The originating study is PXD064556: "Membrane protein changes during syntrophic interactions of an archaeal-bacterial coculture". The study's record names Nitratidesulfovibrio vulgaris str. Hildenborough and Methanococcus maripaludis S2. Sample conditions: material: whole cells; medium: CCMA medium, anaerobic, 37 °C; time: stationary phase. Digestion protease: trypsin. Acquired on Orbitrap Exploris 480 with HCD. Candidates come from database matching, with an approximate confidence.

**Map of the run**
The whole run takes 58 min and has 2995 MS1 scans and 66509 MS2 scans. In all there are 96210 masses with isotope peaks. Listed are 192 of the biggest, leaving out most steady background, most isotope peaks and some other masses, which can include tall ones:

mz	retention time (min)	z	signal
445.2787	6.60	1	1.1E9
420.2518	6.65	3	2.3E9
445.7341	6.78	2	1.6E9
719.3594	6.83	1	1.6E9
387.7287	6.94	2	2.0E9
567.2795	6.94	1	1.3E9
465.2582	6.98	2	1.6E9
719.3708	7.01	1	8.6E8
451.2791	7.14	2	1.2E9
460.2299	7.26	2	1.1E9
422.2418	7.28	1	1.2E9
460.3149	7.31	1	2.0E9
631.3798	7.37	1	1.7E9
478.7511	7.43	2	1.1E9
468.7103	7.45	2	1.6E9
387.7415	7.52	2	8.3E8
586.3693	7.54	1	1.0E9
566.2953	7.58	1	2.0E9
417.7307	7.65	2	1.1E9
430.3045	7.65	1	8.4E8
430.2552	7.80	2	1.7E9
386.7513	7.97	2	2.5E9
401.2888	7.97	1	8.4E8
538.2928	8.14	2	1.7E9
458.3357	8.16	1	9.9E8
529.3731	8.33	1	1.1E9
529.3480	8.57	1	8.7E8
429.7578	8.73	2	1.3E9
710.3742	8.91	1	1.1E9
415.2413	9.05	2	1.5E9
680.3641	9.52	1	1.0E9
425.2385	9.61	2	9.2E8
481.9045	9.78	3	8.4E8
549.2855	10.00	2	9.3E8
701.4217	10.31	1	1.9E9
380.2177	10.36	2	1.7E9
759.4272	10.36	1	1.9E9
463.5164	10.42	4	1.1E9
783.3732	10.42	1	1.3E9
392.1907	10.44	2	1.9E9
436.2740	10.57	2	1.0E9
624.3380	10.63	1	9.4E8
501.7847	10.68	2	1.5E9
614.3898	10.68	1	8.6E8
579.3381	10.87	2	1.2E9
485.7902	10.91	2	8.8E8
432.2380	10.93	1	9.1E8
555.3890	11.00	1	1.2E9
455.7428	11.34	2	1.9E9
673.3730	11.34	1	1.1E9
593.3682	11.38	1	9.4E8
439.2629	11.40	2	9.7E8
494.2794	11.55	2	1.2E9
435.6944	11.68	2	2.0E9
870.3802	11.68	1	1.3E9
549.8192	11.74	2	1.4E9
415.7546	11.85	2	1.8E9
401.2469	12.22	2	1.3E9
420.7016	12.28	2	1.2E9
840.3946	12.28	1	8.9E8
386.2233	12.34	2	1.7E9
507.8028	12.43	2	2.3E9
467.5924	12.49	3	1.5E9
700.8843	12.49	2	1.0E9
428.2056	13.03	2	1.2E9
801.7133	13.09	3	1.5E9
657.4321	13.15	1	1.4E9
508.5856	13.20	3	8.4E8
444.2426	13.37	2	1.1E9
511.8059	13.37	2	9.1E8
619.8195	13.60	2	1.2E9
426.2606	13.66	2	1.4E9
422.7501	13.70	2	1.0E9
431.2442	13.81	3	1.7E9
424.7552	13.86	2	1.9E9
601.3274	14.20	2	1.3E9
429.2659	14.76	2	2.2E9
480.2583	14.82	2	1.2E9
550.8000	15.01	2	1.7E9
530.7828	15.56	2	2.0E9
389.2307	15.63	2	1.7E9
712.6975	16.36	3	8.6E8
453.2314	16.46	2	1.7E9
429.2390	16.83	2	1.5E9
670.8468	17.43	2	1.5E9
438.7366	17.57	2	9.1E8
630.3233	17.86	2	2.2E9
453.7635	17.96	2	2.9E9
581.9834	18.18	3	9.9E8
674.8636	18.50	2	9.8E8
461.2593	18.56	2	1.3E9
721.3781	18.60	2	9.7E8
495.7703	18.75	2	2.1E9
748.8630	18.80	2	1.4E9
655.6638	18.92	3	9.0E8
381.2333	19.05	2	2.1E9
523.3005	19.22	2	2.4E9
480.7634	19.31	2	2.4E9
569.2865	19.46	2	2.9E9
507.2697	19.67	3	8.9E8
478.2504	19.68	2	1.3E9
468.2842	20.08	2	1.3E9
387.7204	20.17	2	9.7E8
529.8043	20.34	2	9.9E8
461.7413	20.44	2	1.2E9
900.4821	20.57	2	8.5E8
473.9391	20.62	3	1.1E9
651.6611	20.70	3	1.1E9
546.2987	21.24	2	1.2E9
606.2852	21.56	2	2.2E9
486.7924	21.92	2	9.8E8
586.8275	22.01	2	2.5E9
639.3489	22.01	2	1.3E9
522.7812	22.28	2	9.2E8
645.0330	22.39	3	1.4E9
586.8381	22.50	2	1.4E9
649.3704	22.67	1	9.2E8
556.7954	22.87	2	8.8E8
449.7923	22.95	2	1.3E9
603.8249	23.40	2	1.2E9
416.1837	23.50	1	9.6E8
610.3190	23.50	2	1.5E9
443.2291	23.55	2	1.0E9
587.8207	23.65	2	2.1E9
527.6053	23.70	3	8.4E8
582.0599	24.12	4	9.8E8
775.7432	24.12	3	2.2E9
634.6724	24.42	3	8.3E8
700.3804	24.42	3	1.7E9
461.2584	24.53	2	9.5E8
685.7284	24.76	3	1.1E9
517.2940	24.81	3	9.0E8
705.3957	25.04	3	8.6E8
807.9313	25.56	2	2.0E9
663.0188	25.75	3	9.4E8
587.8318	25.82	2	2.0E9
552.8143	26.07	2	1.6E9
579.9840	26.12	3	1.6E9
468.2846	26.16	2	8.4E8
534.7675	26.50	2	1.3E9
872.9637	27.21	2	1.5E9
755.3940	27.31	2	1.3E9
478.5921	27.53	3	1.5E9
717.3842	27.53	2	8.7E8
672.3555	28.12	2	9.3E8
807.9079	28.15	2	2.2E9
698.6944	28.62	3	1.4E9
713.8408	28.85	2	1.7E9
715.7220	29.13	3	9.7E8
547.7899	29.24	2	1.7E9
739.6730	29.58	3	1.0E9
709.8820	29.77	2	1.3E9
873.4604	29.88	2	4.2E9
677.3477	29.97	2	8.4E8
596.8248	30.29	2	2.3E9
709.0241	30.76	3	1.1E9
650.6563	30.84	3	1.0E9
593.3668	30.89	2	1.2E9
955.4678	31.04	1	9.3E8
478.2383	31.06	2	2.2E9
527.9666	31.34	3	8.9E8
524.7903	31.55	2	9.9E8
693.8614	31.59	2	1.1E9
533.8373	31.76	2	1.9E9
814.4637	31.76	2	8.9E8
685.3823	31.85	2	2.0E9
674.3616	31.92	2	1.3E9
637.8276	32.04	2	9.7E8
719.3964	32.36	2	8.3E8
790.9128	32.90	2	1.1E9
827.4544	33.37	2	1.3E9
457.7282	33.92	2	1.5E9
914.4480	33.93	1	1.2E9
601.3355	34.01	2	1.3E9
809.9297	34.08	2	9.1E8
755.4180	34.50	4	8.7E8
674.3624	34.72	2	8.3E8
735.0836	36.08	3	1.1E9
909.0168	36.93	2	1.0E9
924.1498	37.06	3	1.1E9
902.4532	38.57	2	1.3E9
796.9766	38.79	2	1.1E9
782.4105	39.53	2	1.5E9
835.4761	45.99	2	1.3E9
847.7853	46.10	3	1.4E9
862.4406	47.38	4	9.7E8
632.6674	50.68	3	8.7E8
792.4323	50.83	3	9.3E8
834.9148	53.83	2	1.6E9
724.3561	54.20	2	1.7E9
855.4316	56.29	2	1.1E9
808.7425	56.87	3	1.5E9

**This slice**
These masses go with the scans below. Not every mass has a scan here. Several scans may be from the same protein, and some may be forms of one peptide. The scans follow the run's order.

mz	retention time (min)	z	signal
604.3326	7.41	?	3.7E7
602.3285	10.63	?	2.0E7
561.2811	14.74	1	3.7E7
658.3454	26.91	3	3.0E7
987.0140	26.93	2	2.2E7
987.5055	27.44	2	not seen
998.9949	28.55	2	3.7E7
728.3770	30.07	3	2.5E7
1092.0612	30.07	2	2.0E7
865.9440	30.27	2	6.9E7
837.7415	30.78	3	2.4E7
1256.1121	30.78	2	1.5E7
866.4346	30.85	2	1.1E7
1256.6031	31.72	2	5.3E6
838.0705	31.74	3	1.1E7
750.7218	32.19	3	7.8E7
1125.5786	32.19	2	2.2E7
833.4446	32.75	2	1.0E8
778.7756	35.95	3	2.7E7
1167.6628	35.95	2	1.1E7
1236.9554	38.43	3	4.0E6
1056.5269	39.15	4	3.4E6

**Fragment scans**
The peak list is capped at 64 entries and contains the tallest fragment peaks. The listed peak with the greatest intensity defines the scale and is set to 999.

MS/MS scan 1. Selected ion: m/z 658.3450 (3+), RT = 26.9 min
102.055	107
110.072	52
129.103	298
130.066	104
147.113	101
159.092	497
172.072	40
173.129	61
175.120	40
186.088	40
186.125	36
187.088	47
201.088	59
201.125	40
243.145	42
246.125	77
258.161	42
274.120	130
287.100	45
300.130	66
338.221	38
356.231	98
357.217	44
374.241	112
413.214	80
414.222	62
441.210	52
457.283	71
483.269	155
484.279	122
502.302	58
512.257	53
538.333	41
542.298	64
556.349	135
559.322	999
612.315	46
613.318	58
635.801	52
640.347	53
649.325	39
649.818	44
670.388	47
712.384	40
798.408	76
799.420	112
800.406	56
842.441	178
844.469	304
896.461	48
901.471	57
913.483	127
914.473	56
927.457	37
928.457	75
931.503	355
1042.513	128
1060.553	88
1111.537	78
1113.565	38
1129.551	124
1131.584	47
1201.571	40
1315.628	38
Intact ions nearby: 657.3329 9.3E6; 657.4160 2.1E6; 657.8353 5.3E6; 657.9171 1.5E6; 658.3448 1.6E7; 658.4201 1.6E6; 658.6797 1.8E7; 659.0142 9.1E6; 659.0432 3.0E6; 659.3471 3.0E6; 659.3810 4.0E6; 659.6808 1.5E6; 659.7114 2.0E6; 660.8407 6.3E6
Peak labels: {"immonium E": 102.055, "y1-H2O": 129.103, "y1": 147.113, "immonium W": 159.092, "NG internal": 172.072, "TV-CO internal": 173.129, "GQ internal": 186.088, "GK internal": 186.125, "AE internal": 201.088, "TV internal": 201.125, "b3": 243.145, "SW-CO internal": 246.125, "SW internal": 274.120, "NGD internal": 287.100, "GQN internal": 300.130, "b4-H2O": 338.221, "b4": 356.231, "y3-NH3": 357.217, "y3": 374.241, "b9-NH3^2": 413.214, "y7-NH3^2": 414.222, "b5": 457.283, "y4": 502.302, "b6-H2O": 538.333, "y5-NH3": 542.298, "b6": 556.349, "y5": 559.322, "b13-H2O^2": 649.325, "b7": 670.388, "b16^2": 800.406, "b9": 842.441, "y7": 844.469, "b10-NH3": 896.461, "b10": 913.483, "y8-NH3": 914.473, "y8": 931.503, "b11": 1042.513, "y9": 1060.553, "b12-H2O": 1111.537, "y10-H2O": 1113.565, "b12": 1129.551, "y10": 1131.584, "b13": 1315.628}
Suggested sequence: GGKITVNGDAESWVGQNLK (99%)
Source protein: Tungsten-containing formylmethanofuran dehydrogenase 2 subunit C (fwdC, P0CW43, Methanococcus maripaludis)

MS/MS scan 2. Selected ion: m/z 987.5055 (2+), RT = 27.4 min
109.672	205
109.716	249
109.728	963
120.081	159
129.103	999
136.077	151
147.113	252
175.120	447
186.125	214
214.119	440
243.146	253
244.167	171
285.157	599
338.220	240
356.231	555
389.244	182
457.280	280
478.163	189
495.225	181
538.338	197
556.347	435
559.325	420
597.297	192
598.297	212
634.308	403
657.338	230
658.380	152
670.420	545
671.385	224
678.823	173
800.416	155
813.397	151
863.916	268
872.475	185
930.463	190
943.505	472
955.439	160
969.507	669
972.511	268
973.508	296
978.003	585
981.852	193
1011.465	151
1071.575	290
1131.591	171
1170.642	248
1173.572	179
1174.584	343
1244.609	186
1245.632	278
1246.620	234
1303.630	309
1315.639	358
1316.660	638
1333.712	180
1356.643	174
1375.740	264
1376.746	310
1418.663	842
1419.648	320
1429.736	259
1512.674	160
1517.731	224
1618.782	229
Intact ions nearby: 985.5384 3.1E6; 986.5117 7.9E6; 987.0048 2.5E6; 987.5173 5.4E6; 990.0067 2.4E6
Against scan 1, the neutral mass is about 0.98 Da heavier. Shared peaks include scan 1's b3, b4, b5, b6, y1, y5 and y10. Shifted by that mass: that scan's b7 to 671.385.
Peak labels: {"y1-H2O": 129.103, "y1": 147.113, "b3": 243.146, "VGQ internal": 285.157, "b4-H2O": 338.220, "b4": 356.231, "b5": 457.280, "b6-H2O": 538.338, "b6": 556.347, "y5": 559.325, "y6": 658.380, "b7": 671.385, "y10": 1131.591, "y11": 1246.620, "y12": 1303.630, "y13": 1418.663, "y14": 1517.731, "y15": 1618.782}
Suggested sequence: GGKITVN(+0.98)GDAESWVGQNLK (99%)
Source protein: Tungsten-containing formylmethanofuran dehydrogenase 2 subunit C (fwdC, P0CW43, Methanococcus maripaludis)

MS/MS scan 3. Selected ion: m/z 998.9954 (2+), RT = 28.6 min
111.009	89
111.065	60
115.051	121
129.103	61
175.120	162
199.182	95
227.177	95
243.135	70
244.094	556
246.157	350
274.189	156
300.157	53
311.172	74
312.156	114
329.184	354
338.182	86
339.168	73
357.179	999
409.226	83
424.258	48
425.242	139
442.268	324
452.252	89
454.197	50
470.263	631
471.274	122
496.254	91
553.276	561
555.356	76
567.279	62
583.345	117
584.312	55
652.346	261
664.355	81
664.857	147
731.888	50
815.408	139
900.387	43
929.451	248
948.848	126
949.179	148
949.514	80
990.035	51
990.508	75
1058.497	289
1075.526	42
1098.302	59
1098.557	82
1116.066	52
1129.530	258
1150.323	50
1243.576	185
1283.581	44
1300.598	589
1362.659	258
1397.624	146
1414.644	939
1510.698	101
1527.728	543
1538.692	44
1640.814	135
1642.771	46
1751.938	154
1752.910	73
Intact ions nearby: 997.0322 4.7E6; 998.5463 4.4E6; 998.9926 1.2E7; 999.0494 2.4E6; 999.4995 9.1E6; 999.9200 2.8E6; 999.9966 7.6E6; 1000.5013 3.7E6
Peak labels: {"b2": 115.051, "y1": 175.120, "II-CO internal": 199.182, "II internal": 227.177, "EI internal": 243.135, "b3": 244.094, "GEI internal": 300.157, "a4": 329.184, "y2": 338.182, "b4-H2O": 339.168, "b4": 357.179, "a5": 442.268, "b5-H2O": 452.252, "b5": 470.263, "y4": 496.254, "y5": 553.276, "a6": 555.356, "b6": 583.345, "y6": 652.346, "y7": 815.408, "y8": 929.451, "y9": 1058.497, "y10": 1129.530, "y11": 1243.576, "y12-NH3": 1283.581, "y12": 1300.598, "y13-NH3": 1397.624, "y13": 1414.644, "y14-NH3": 1510.698, "y14": 1527.728, "y15": 1640.814, "b17-NH3": 1642.771}
Suggested sequence: GGEIIINGNAENYVGSAYR (99%)
Source protein: Tungsten-containing formylmethanofuran dehydrogenase 2 subunit C (fwdC, P0CW43, Methanococcus maripaludis)

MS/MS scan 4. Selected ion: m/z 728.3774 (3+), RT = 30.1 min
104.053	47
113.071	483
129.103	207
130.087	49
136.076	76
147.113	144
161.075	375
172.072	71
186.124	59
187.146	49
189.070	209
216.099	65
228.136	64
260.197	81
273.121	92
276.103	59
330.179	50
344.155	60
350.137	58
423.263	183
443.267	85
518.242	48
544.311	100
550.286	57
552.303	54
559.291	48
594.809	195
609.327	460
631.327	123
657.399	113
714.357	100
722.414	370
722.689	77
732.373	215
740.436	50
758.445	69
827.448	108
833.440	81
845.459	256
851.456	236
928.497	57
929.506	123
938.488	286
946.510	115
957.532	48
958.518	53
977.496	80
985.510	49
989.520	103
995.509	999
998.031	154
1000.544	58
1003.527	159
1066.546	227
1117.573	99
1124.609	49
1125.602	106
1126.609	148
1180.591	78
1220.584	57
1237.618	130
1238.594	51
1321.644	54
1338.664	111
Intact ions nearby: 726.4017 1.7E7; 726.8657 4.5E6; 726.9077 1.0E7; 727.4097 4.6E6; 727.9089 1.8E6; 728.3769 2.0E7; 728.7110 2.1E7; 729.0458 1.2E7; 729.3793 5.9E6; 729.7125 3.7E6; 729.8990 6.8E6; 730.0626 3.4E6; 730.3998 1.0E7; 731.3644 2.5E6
Peak labels: {"immonium M": 104.053, "y1-H2O": 129.103, "y1-NH3": 130.087, "immonium Y": 136.076, "y1": 147.113, "a2": 161.075, "GN internal": 172.072, "GK internal": 186.124, "b2": 189.070, "AGS internal": 216.099, "y2": 260.197, "TGN internal": 273.121, "b3": 276.103, "SGGK internal": 330.179, "TGNA internal": 344.155, "GEY internal": 350.137, "y3": 423.263, "b6": 518.242, "b12-H2O^2": 550.286, "y4": 552.303, "b12^2": 559.291, "b13^2": 594.809, "y5": 609.327, "b7": 631.327, "b8-H2O": 714.357, "y6": 722.414, "b8": 732.373, "b9-H2O": 827.448, "y16^2": 833.440, "b9": 845.459, "y7": 851.456, "b10-H2O": 928.497, "y8": 938.488, "b10": 946.510, "y9-H2O": 977.496, "b11-H2O": 985.510, "y20-NH3^2": 989.520, "y9": 995.509, "y20^2": 998.031, "b11": 1003.527, "y10": 1066.546, "b12": 1117.573, "y11": 1180.591, "y12-NH3": 1220.584, "y12": 1237.618, "y13-NH3": 1321.644, "y13": 1338.664}
Suggested sequence: GMSGGKITITGNAGSELGEYLK (99%)
Source protein: Tungsten-containing formylmethanofuran dehydrogenase 2 subunit C (fwdC, P0CW43, Methanococcus maripaludis)

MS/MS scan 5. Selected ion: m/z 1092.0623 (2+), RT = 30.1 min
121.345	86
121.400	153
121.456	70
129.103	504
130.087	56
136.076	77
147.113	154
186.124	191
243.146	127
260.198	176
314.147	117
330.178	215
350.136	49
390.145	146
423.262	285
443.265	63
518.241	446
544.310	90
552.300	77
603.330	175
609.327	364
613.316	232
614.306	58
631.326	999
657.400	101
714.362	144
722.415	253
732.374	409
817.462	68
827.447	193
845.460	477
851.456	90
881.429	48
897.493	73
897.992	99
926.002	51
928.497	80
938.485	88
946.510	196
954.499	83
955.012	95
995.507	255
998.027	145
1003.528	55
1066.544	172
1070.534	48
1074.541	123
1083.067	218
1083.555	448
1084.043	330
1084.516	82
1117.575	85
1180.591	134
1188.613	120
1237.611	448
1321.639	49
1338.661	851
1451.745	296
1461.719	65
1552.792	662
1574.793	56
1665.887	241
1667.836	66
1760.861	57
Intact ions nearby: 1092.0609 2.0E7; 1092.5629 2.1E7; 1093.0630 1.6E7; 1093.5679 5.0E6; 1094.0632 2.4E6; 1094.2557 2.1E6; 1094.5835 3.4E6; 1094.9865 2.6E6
Same neutral mass as scan 4, in a different charge state and at about the same time. Shared peaks include scan 4's y7, y8, y9, y10, y11, y12, y13 and y20^2.
Peak labels: {"y1-H2O": 129.103, "y1-NH3": 130.087, "immonium Y": 136.076, "y1": 147.113, "GK internal": 186.124, "GGK internal": 243.146, "y2": 260.198, "SGGK internal": 330.178, "GEY internal": 350.136, "b5": 390.145, "y3": 423.262, "b6": 518.241, "y4": 552.300, "a7": 603.330, "y5": 609.327, "b7-H2O": 613.316, "b7-NH3": 614.306, "b7": 631.326, "b8-H2O": 714.362, "y6": 722.415, "b8": 732.374, "a9": 817.462, "b9-H2O": 827.447, "b9": 845.460, "y7": 851.456, "y17^2": 897.493, "y17^2+i": 897.992, "y18^2": 926.002, "b10-H2O": 928.497, "y8": 938.485, "b10": 946.510, "y9": 995.507, "y20^2": 998.027, "b11": 1003.528, "y10": 1066.544, "precursor-NH3^2": 1083.555, "b12": 1117.575, "y11": 1180.591, "b13": 1188.613, "y12": 1237.611, "y13-NH3": 1321.639, "y13": 1338.661, "y14": 1451.745, "b16": 1461.719, "y15": 1552.792, "b17": 1574.793, "y16": 1665.887, "b19": 1760.861}
Suggested sequence: GMSGGKITITGNAGSELGEYLK (99%)
Source protein: Tungsten-containing formylmethanofuran dehydrogenase 2 subunit C (fwdC, P0CW43, Methanococcus maripaludis)

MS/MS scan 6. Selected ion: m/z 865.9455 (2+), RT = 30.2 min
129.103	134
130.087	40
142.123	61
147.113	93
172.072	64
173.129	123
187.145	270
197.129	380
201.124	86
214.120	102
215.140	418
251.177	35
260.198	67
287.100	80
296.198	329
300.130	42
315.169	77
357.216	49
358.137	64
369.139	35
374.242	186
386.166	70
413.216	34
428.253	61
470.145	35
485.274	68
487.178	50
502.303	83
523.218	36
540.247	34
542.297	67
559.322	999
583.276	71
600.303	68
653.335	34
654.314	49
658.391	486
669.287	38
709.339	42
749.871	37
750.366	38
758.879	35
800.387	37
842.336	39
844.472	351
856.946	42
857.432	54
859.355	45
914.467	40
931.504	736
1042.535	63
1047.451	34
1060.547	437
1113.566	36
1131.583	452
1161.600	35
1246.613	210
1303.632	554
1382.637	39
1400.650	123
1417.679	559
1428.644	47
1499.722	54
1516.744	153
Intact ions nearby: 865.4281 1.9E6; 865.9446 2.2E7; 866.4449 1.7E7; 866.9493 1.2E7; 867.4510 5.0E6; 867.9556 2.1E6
Against scan 1, the neutral mass is about 242.14 Da lighter. Recurring here: that scan's y1, y3, y4, y5, y7, y8, y9 and y10. Moved by the same mass: scan 1's b5 to 215.140 (b2 here), b7 to 428.253 (b4 here), b9 to 600.303 (b6 here), b11 to 800.387 (b8 here).
Peak labels: {"y1-H2O": 129.103, "y1-NH3": 130.087, "y1": 147.113, "NG internal": 172.072, "TV-CO internal": 173.129, "a2": 187.145, "b2-H2O": 197.129, "TV internal": 201.124, "VN internal": 214.120, "b2": 215.140, "y2": 260.198, "NGD internal": 287.100, "b3-H2O": 296.198, "GQN internal": 300.130, "TVN internal": 315.169, "y3-NH3": 357.216, "NGDA internal": 358.137, "y3": 374.242, "VNGD internal": 386.166, "GQNL internal": 413.216, "b4": 428.253, "b5": 485.274, "y4": 502.303, "y5-NH3": 542.297, "y5": 559.322, "b6-NH3": 583.276, "b6": 600.303, "b7-H2O": 653.335, "b7-NH3": 654.314, "y6": 658.391, "y13^2": 709.339, "y14-H2O^2": 749.871, "y14-NH3^2": 750.366, "y14^2": 758.879, "b8": 800.387, "y7": 844.472, "precursor-H2O^2": 856.946, "precursor-NH3^2": 857.432, "y8": 931.504, "y9-H2O": 1042.535, "y9": 1060.547, "y10-H2O": 1113.566, "y10": 1131.583, "y11": 1246.613, "y12": 1303.632, "y13-NH3": 1400.650, "y13": 1417.679, "y14-NH3": 1499.722, "y14": 1516.744}
Suggested sequence: ITVNGDAESWVGQNLK (99%)
Source protein: Tungsten-containing formylmethanofuran dehydrogenase 2 subunit C (fwdC, P0CW43, Methanococcus maripaludis)

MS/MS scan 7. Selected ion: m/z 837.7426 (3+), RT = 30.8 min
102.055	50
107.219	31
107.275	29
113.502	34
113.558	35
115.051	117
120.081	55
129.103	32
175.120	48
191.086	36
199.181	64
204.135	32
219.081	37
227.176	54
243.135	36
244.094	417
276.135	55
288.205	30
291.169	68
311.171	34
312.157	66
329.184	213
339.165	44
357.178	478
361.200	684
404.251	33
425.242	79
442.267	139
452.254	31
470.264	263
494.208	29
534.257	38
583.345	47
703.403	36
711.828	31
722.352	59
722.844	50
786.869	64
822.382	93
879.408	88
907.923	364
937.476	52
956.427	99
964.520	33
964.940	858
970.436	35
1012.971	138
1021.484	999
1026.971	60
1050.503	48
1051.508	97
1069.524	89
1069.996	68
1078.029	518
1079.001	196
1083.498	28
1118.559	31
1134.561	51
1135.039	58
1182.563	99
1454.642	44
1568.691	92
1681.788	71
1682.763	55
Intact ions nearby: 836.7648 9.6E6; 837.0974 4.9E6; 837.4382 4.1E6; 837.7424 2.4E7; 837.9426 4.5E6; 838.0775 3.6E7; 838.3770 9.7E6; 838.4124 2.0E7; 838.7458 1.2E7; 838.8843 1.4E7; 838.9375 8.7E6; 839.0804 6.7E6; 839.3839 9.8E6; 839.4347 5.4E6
Against scan 3, this peptide measures about 514.23 Da heavier. Shared peaks include that scan's b2, b3, b4, b5, b6 and y1.
Peak labels: {"immonium E": 102.055, "b2": 115.051, "y1": 175.120, "II-CO internal": 199.181, "II internal": 227.176, "EI internal": 243.135, "b3": 244.094, "a4": 329.184, "b4-H2O": 339.165, "b4": 357.178, "y2": 361.200, "a5": 442.267, "b5-H2O": 452.254, "b5": 470.264, "y9^2": 534.257, "b6": 583.345, "y12^2": 722.352, "y13^2": 786.869, "y14^2": 822.382, "y15^2": 879.408, "y16^2": 907.923, "y17-NH3^2": 956.427, "y17^2": 964.940, "y18-NH3^2": 1012.971, "y18^2": 1021.484, "b11-NH3": 1051.508, "y19^2": 1078.029, "y20^2": 1134.561}
Suggested sequence: GGEIIINGNAENYVGSAYRGDWR (99%)
Source protein: Tungsten-containing formylmethanofuran dehydrogenase 2 subunit C (fwdC, P0CW43, Methanococcus maripaludis)
Likely interfering peptide: SMFQMNSM(+15.99)GLEISGK (2+), giving y2 204.135, b2 219.081, y3 291.169, y4 404.251, b4 494.208, y7 703.403, y9 937.476, y11 1182.563

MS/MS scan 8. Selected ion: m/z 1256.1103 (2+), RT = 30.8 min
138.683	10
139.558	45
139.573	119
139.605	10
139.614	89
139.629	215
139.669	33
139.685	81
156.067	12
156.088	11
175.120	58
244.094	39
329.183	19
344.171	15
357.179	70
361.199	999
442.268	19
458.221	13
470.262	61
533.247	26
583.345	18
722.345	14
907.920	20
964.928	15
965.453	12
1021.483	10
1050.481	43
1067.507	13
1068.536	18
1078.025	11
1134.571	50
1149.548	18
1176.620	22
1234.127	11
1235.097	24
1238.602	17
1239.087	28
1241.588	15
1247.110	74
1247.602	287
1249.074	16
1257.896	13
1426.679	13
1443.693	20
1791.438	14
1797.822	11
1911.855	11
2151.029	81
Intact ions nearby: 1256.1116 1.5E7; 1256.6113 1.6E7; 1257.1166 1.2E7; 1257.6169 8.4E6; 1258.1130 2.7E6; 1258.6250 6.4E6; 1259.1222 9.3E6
The same neutral mass as scan 7, at another charge and at about the same time. Recurring here: that scan's b6, y1, y2, y12^2, y16^2, y18^2, y19^2 and y20^2.
Peak labels: {"y1": 175.120, "b3": 244.094, "a4": 329.183, "y2-NH3": 344.171, "b4": 357.179, "y2": 361.199, "a5": 442.268, "y3-H2O": 458.221, "b5": 470.262, "y4": 533.247, "b6": 583.345, "y12^2": 722.345, "y16^2": 907.920, "y18^2": 1021.483, "y9-NH3": 1050.481, "y9": 1067.507, "b11": 1068.536, "y19^2": 1078.025, "y20^2": 1134.571, "y10-NH3": 1149.548, "precursor-H2O^2": 1247.110, "precursor-NH3^2": 1247.602, "y12": 1443.693, "y17-NH3": 1911.855, "b21": 2151.029}
Suggested sequence: GGEIIINGNAENYVGSAYRGDWR (90%)
Source protein: Tungsten-containing formylmethanofuran dehydrogenase 2 subunit C (fwdC, P0CW43, Methanococcus maripaludis)

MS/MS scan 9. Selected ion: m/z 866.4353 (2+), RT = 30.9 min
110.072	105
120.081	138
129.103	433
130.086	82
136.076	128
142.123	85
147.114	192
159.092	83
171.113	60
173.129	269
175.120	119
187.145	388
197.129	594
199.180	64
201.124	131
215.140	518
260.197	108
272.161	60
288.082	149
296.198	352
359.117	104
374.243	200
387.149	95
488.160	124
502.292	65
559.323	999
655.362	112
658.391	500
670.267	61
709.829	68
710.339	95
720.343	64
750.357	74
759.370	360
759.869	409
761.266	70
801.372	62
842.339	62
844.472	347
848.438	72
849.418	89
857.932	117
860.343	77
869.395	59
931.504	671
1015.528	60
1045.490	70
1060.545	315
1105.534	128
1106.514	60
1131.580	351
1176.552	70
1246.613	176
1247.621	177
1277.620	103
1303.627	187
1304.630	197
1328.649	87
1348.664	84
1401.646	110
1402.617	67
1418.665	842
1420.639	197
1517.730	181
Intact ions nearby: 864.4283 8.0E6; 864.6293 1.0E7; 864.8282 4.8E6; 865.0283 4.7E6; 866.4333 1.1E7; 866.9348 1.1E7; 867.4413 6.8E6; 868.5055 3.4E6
Against scan 6, the neutral mass is about 0.98 Da heavier. The peaks in common include scan 6's y5, y6, y7, y8, y9, y10, y11 and y12. Shifted by that mass, divided by the ion's charge: that scan's b8 to 801.372, y13 to 1418.665, y13^2 to 709.829, y14 to 1517.730, y14^2 to 759.370.
Peak labels: {"y1-H2O": 129.103, "y1-NH3": 130.086, "y1": 147.114, "immonium W": 159.092, "TV-CO internal": 173.129, "a2": 187.145, "b2-H2O": 197.129, "TV internal": 201.124, "b2": 215.140, "y2": 260.197, "N(+0.98)GD internal": 288.082, "b3-H2O": 296.198, "y3": 374.243, "y5": 559.323, "y6": 658.391, "y13^2": 709.829, "y14-H2O^2": 750.357, "y14^2": 759.370, "y14^2+i": 759.869, "b8": 801.372, "y7": 844.472, "y8": 931.504, "y9": 1060.545, "y10": 1131.580, "y11": 1246.613, "y11+i": 1247.621, "y12": 1303.627, "y12+i": 1304.630, "y13-NH3": 1401.646, "y13": 1418.665, "y14": 1517.730}
Suggested sequence: ITVN(+0.98)GDAESWVGQNLK (95%)
Source protein: Tungsten-containing formylmethanofuran dehydrogenase 2 subunit C (fwdC, P0CW43, Methanococcus maripaludis)

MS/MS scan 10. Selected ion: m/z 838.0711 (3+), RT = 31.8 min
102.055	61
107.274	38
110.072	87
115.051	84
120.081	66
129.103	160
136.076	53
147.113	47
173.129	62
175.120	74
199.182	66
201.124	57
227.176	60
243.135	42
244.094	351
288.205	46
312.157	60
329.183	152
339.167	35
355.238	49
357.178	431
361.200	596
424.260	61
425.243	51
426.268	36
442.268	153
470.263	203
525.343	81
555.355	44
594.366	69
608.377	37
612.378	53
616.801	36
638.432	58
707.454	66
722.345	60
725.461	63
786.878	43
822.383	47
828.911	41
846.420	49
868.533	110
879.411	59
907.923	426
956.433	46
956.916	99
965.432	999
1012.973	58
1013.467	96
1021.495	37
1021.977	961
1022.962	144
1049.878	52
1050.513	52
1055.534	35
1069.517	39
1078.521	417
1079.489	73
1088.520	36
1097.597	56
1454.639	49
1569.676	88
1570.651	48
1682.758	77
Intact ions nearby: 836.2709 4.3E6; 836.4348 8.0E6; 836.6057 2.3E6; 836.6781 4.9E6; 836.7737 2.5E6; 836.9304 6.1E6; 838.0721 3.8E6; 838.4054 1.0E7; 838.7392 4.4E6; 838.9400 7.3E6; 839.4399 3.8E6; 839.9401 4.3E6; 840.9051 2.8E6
Compared with scan 8, this peptide measures about 0.99 Da heavier. The peaks in common include scan 8's b3, b4, b5, y1, y2, y12^2 and y16^2. Shifted by that mass, divided by the ion's charge: scan 8's b11 to 1069.517, y18^2 to 1021.977, y19^2 to 1078.521.
Peak labels: {"immonium E": 102.055, "b2": 115.051, "immonium Y": 136.076, "y1": 175.120, "II-CO internal": 199.182, "II internal": 227.176, "EI internal": 243.135, "b3": 244.094, "a4": 329.183, "b4-H2O": 339.167, "b4": 357.178, "y2": 361.200, "a5": 442.268, "b5": 470.263, "y12^2": 722.345, "y14^2": 822.383, "y15^2": 879.411, "y16^2": 907.923, "y17-H2O^2": 956.433, "y17-NH3^2": 956.916, "y17^2": 965.432, "y18-H2O^2": 1012.973, "y18-NH3^2": 1013.467, "y18^2": 1021.977, "b11": 1069.517, "y19^2": 1078.521}
Suggested sequence: GGEIIIN(+0.98)GNAENYVGSAYRGDWR (99%)
Source protein: Tungsten-containing formylmethanofuran dehydrogenase 2 subunit C (fwdC, P0CW43, Methanococcus maripaludis)

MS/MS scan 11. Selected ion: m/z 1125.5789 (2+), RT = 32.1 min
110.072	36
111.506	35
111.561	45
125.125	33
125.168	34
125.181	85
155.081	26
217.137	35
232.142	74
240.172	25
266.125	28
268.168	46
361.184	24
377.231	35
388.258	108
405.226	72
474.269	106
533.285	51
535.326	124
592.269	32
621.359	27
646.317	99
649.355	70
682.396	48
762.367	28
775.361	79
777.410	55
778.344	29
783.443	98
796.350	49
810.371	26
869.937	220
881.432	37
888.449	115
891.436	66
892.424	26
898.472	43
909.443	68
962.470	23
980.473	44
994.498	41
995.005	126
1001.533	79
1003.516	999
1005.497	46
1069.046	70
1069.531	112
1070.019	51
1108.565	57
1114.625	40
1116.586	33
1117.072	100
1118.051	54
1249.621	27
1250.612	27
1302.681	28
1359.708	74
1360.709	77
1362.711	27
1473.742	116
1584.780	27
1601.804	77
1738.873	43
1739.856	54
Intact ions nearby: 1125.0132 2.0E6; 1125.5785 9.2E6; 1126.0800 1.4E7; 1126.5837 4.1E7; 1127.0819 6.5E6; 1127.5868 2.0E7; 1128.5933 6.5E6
Peak labels: {"immonium H": 110.072, "PG internal": 155.081, "a2": 217.137, "y2": 232.142, "HQ internal": 266.125, "PGI internal": 268.168, "y3": 361.184, "PGIH internal": 405.226, "y4": 474.269, "PGIHQ internal": 533.285, "a6": 621.359, "y6": 646.317, "b6": 649.355, "y7": 775.361, "b7": 777.410, "y16^2": 869.937, "y8": 888.449, "y19-H2O^2": 994.498, "y19-NH3^2": 995.005, "y9": 1001.533, "y19^2": 1003.516, "b10": 1005.497, "y20^2": 1069.046, "y10": 1114.625, "precursor-H2O^2": 1116.586, "precursor-NH3^2": 1117.072, "b12": 1249.621, "y12": 1302.681, "y13": 1359.708, "y13+i": 1360.709, "b13": 1362.711, "y14": 1473.742, "y15-NH3": 1584.780, "y15": 1601.804, "y16": 1738.873}
Suggested sequence: IMPGIHQNGGMIIIEGDIEGR (99%)
Source protein: Tungsten-containing formylmethanofuran dehydrogenase 2 subunit C (fwdC, P0CW43, Methanococcus maripaludis)

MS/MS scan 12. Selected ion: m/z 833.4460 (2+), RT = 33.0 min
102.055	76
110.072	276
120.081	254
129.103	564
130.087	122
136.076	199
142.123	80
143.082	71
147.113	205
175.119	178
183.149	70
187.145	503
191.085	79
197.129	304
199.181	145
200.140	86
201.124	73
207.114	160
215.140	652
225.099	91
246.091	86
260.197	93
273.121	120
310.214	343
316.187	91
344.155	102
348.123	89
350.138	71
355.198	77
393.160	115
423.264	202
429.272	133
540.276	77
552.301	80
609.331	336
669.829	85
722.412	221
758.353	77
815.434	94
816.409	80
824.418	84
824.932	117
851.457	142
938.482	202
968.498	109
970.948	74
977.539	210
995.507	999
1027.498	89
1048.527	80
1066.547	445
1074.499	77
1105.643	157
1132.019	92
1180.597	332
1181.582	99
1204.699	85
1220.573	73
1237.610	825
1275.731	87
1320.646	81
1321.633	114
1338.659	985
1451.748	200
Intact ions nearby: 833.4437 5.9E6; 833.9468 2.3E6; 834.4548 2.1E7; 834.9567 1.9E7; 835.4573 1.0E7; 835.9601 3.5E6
Compared with scan 5, the neutral mass is about 517.23 Da lighter. Shared peaks include that scan's y7, y8, y9, y10, y11, y12, y13 and y14. Moved by the same mass: scan 5's b8 to 215.140 (b2 here), b10 to 429.272 (b4 here).
Peak labels: {"immonium E": 102.055, "y1-H2O": 129.103, "y1-NH3": 130.087, "immonium Y": 136.076, "y1": 147.113, "a2": 187.145, "b2-H2O": 197.129, "b2": 215.140, "y2": 260.197, "TGN internal": 273.121, "b3-H2O": 310.214, "TIT internal": 316.187, "TGNA internal": 344.155, "GEY internal": 350.138, "y3": 423.264, "b4": 429.272, "y4": 552.301, "y5": 609.331, "y13^2": 669.829, "y6": 722.412, "b9": 815.434, "precursor-NH3^2": 824.932, "y7": 851.457, "y8": 938.482, "y9": 995.507, "y10-H2O": 1048.527, "y10": 1066.547, "y11": 1180.597, "y12-NH3": 1220.573, "y12": 1237.610, "y13-H2O": 1320.646, "y13-NH3": 1321.633, "y13": 1338.659, "y14": 1451.748}
Suggested sequence: ITITGNAGSELGEYLK (99%)
Source protein: Tungsten-containing formylmethanofuran dehydrogenase 2 subunit C (fwdC, P0CW43, Methanococcus maripaludis)

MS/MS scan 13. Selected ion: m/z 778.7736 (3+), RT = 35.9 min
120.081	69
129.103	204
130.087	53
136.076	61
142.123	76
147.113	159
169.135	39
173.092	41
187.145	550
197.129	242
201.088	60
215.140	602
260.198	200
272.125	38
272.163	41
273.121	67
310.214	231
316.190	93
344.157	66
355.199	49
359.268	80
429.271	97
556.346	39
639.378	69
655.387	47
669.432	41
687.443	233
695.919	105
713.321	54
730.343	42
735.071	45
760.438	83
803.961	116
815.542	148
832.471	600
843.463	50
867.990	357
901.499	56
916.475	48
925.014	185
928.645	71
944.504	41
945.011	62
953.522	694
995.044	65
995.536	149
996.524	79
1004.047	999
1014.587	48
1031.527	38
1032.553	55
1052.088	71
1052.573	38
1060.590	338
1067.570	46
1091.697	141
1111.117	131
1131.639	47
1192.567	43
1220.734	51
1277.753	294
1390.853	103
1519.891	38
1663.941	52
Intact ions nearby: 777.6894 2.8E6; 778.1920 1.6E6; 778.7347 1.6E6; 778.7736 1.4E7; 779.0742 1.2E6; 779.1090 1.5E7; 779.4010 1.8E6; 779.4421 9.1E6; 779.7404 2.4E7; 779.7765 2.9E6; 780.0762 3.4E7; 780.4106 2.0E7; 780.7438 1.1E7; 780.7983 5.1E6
Compared with scan 12, the neutral mass is about 668.42 Da heavier. Shared peaks include scan 12's b2, b4, y1 and y2. Shifted by that mass: that scan's y3 to 1091.697 (y10 here), y4 to 1220.734 (y11 here), y5 to 1277.753 (y12 here), y6 to 1390.853 (y13 here), y7 to 1519.891 (y14 here).
Peak labels: {"y1-H2O": 129.103, "y1-NH3": 130.087, "immonium Y": 136.076, "y1": 147.113, "a2": 187.145, "b2-H2O": 197.129, "b2": 215.140, "y2": 260.198, "ITG internal": 272.163, "TGN internal": 273.121, "b3-H2O": 310.214, "TIT internal": 316.190, "TGNA internal": 344.157, "y3": 359.268, "b4": 429.271, "y12^2": 639.378, "y7-H2O": 669.432, "y7": 687.443, "y13^2": 695.919, "y14^2": 760.438, "y15^2": 803.961, "y8": 815.542, "y16^2": 832.471, "y17^2": 867.990, "y18^2": 925.014, "y19-NH3^2": 945.011, "y19^2": 953.522, "y20-H2O^2": 995.044, "y20-NH3^2": 995.536, "y20^2": 1004.047, "y21-NH3^2": 1052.088, "y21^2": 1060.590, "y10": 1091.697, "y22^2": 1111.117, "y11": 1220.734, "y12": 1277.753, "y13": 1390.853, "y14": 1519.891, "y16": 1663.941}
Suggested sequence: ITITGNAGSELGEYLKGGTIVIK (99%)
Source protein: Tungsten-containing formylmethanofuran dehydrogenase 2 subunit C (fwdC, P0CW43, Methanococcus maripaludis)

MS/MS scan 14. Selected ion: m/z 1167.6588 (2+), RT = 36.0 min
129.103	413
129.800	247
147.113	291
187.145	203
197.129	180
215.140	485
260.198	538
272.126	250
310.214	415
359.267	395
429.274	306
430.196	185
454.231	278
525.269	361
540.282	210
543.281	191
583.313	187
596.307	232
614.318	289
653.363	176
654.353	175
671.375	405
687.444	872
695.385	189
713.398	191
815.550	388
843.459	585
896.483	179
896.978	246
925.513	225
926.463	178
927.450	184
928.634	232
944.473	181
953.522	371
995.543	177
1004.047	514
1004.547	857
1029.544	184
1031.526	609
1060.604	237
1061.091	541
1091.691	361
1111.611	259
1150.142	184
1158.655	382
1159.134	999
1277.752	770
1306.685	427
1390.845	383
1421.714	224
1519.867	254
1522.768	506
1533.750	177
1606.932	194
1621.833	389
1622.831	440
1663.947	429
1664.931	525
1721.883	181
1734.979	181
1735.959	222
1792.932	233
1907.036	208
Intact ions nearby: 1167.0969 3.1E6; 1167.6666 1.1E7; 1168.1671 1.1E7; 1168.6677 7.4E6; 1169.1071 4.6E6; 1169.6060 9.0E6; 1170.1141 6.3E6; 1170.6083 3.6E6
The same neutral mass as scan 13, in a different charge state and at about the same time. Shared peaks include that scan's y10, y12, y13, y14, y16, y19^2, y20^2 and y21^2.
Peak labels: {"y1-H2O": 129.103, "y1": 147.113, "a2": 187.145, "b2-H2O": 197.129, "b2": 215.140, "y2": 260.198, "b3-H2O": 310.214, "y3": 359.267, "b4": 429.274, "b6-NH3": 583.313, "b7-H2O": 653.363, "b7-NH3": 654.353, "b7": 671.375, "y7": 687.444, "y8": 815.550, "b10-H2O": 926.463, "b10-NH3": 927.450, "y9": 928.634, "b10": 944.473, "y19^2": 953.522, "y20-NH3^2": 995.543, "y20^2": 1004.047, "y20^2+i": 1004.547, "b21-NH3^2": 1029.544, "y21^2": 1060.604, "y10": 1091.691, "precursor-H2O^2": 1158.655, "precursor-NH3^2": 1159.134, "y12": 1277.752, "y13": 1390.845, "y14": 1519.867, "y15": 1606.932, "y16": 1663.947, "y17": 1734.979}
Suggested sequence: ITITGNAGSELGEYLKGGTIVIK (99%)
Source protein: Tungsten-containing formylmethanofuran dehydrogenase 2 subunit C (fwdC, P0CW43, Methanococcus maripaludis)

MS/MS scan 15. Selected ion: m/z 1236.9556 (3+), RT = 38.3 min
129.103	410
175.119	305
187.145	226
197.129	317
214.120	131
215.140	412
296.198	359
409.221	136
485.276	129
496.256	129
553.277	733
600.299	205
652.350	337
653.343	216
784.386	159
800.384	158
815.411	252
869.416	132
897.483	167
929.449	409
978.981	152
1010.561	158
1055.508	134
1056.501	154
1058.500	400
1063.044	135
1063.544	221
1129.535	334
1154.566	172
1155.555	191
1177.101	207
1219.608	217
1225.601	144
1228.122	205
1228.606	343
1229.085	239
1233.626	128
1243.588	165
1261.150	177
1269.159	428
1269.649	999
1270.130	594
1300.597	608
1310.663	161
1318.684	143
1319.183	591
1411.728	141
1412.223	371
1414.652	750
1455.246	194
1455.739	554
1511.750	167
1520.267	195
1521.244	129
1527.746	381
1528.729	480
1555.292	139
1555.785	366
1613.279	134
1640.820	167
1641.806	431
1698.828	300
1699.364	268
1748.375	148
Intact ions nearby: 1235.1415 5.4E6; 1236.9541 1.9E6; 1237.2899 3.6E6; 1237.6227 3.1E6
Relative to scan 3, the neutral mass is about 1711.87 Da heavier. The peaks in common include scan 3's y8, y9, y10, y11, y12, y13, y14 and y15.
Peak labels: {"y1": 175.119, "a2": 187.145, "b2-H2O": 197.129, "VN internal": 214.120, "b2": 215.140, "b3-H2O": 296.198, "y3": 409.221, "b5": 485.276, "y4": 496.256, "y5": 553.277, "b6": 600.299, "y6": 652.350, "b7-H2O": 653.343, "b8": 800.384, "y7": 815.411, "b9-H2O": 869.416, "y8": 929.449, "b10-H2O": 1055.508, "y9": 1058.500, "y20^2": 1063.044, "y20^2+i": 1063.544, "y10": 1129.535, "b11-H2O": 1154.566, "b11-NH3": 1155.555, "b24^2": 1233.626, "y11": 1243.588, "y24^2": 1269.159, "y12": 1300.597, "y25^2": 1318.684, "y26^2": 1411.728, "y26^2+i": 1412.223, "y13": 1414.652, "y27^2": 1455.246, "y27^2+i": 1455.739, "b29-H2O^2": 1520.267, "y14": 1527.746, "y29^2": 1555.292, "y29^2+i": 1555.785, "y15": 1640.820, "b32-H2O^2": 1641.806}
Suggested sequence: ITVNGDAESWVGQNLKGGEIIINGNAENYVGSAYR (99%)
Source protein: Tungsten-containing formylmethanofuran dehydrogenase 2 subunit C (fwdC, P0CW43, Methanococcus maripaludis)

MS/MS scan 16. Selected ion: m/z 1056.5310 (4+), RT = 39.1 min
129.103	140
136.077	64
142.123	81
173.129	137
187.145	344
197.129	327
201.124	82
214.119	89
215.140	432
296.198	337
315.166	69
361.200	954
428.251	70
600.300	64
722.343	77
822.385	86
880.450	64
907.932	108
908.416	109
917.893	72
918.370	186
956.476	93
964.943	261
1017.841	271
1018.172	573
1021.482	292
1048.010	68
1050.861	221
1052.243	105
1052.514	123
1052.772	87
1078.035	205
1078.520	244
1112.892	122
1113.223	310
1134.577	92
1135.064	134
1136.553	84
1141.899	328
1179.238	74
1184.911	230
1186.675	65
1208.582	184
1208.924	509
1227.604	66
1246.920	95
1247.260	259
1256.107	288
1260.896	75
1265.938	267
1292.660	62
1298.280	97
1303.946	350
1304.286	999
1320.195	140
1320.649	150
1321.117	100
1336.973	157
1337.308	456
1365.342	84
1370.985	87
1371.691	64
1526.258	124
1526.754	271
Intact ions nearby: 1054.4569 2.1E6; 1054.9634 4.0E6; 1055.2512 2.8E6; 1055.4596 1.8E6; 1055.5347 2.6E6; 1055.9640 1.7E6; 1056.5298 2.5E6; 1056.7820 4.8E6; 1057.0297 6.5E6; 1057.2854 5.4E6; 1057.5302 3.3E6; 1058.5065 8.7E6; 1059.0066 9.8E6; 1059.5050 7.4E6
Relative to scan 15, this peptide measures about 514.25 Da heavier. Recurring here: scan 15's b2 and b6. Shifted by that mass, divided by the ion's charge: that scan's y24^2 to 1526.258 (y28^2 here).
Peak labels: {"immonium Y": 136.077, "TV-CO internal": 173.129, "a2": 187.145, "b2-H2O": 197.129, "TV internal": 201.124, "VN internal": 214.119, "b2": 215.140, "b3-H2O": 296.198, "TVN internal": 315.166, "y2": 361.200, "b4": 428.251, "b6": 600.300, "y12^2": 722.343, "y14^2": 822.385, "y24^3": 880.450, "y17^2": 964.943, "y28^3": 1017.841, "y28^3+i": 1018.172, "y18^2": 1021.482, "y29^3": 1050.861, "y19^2": 1078.035, "y30^3": 1112.892, "y30^3+i": 1113.223, "y20^2": 1134.577, "y31^3": 1141.899, "y32^3": 1184.911, "y33^3": 1208.582, "y33^3+i": 1208.924, "y22^2": 1227.604, "y34^3": 1246.920, "y34^3+i": 1247.260, "y23^2": 1256.107, "y35^3": 1265.938, "y36^3": 1303.946, "y36^3+i": 1304.286, "y37^3": 1336.973, "y37^3+i": 1337.308, "y28^2": 1526.258, "y28^2+i": 1526.754}
Suggested sequence: ITVNGDAESWVGQNLKGGEIIINGNAENYVGSAYRGDWR (99%)
Source protein: Tungsten-containing formylmethanofuran dehydrogenase 2 subunit C (fwdC, P0CW43, Methanococcus maripaludis)

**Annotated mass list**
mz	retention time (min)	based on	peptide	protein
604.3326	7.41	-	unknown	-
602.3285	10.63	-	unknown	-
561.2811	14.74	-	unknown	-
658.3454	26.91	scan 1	GGKITVNGDAESWVGQNLK	fwdC
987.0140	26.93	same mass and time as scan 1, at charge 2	GGKITVNGDAESWVGQNLK	fwdC
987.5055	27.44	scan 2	GGKITVN(+0.98)GDAESWVGQNLK	fwdC
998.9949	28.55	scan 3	GGEIIINGNAENYVGSAYR	fwdC
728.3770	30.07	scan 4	GMSGGKITITGNAGSELGEYLK	fwdC
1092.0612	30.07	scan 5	GMSGGKITITGNAGSELGEYLK	fwdC
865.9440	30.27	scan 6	ITVNGDAESWVGQNLK	fwdC
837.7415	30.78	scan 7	GGEIIINGNAENYVGSAYRGDWR	fwdC
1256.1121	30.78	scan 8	GGEIIINGNAENYVGSAYRGDWR	fwdC
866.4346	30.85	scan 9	ITVN(+0.98)GDAESWVGQNLK	fwdC
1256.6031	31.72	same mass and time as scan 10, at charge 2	GGEIIIN(+0.98)GNAENYVGSAYRGDWR	fwdC
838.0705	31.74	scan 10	GGEIIIN(+0.98)GNAENYVGSAYRGDWR	fwdC
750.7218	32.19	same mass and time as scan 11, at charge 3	IMPGIHQNGGMIIIEGDIEGR	fwdC
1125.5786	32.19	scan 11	IMPGIHQNGGMIIIEGDIEGR	fwdC
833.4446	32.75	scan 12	ITITGNAGSELGEYLK	fwdC
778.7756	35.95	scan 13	ITITGNAGSELGEYLKGGTIVIK	fwdC
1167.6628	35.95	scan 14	ITITGNAGSELGEYLKGGTIVIK	fwdC
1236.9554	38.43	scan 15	ITVNGDAESWVGQNLKGGEIIINGNAENYVGSAYR	fwdC
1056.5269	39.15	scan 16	ITVNGDAESWVGQNLKGGEIIINGNAENYVGSAYRGDWR	fwdC

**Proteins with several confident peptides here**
- Scans 1, 2, 3, 4, 5, 6, 7, 8, 9, 10, 11, 12, 13, 14, 15 and 16: 10 peptides of Tungsten-containing formylmethanofuran dehydrogenase 2 subunit C (fwdC, P0CW43, Methanococcus maripaludis). These scans cover residues 101-171 and 176-196 of its 272 residues.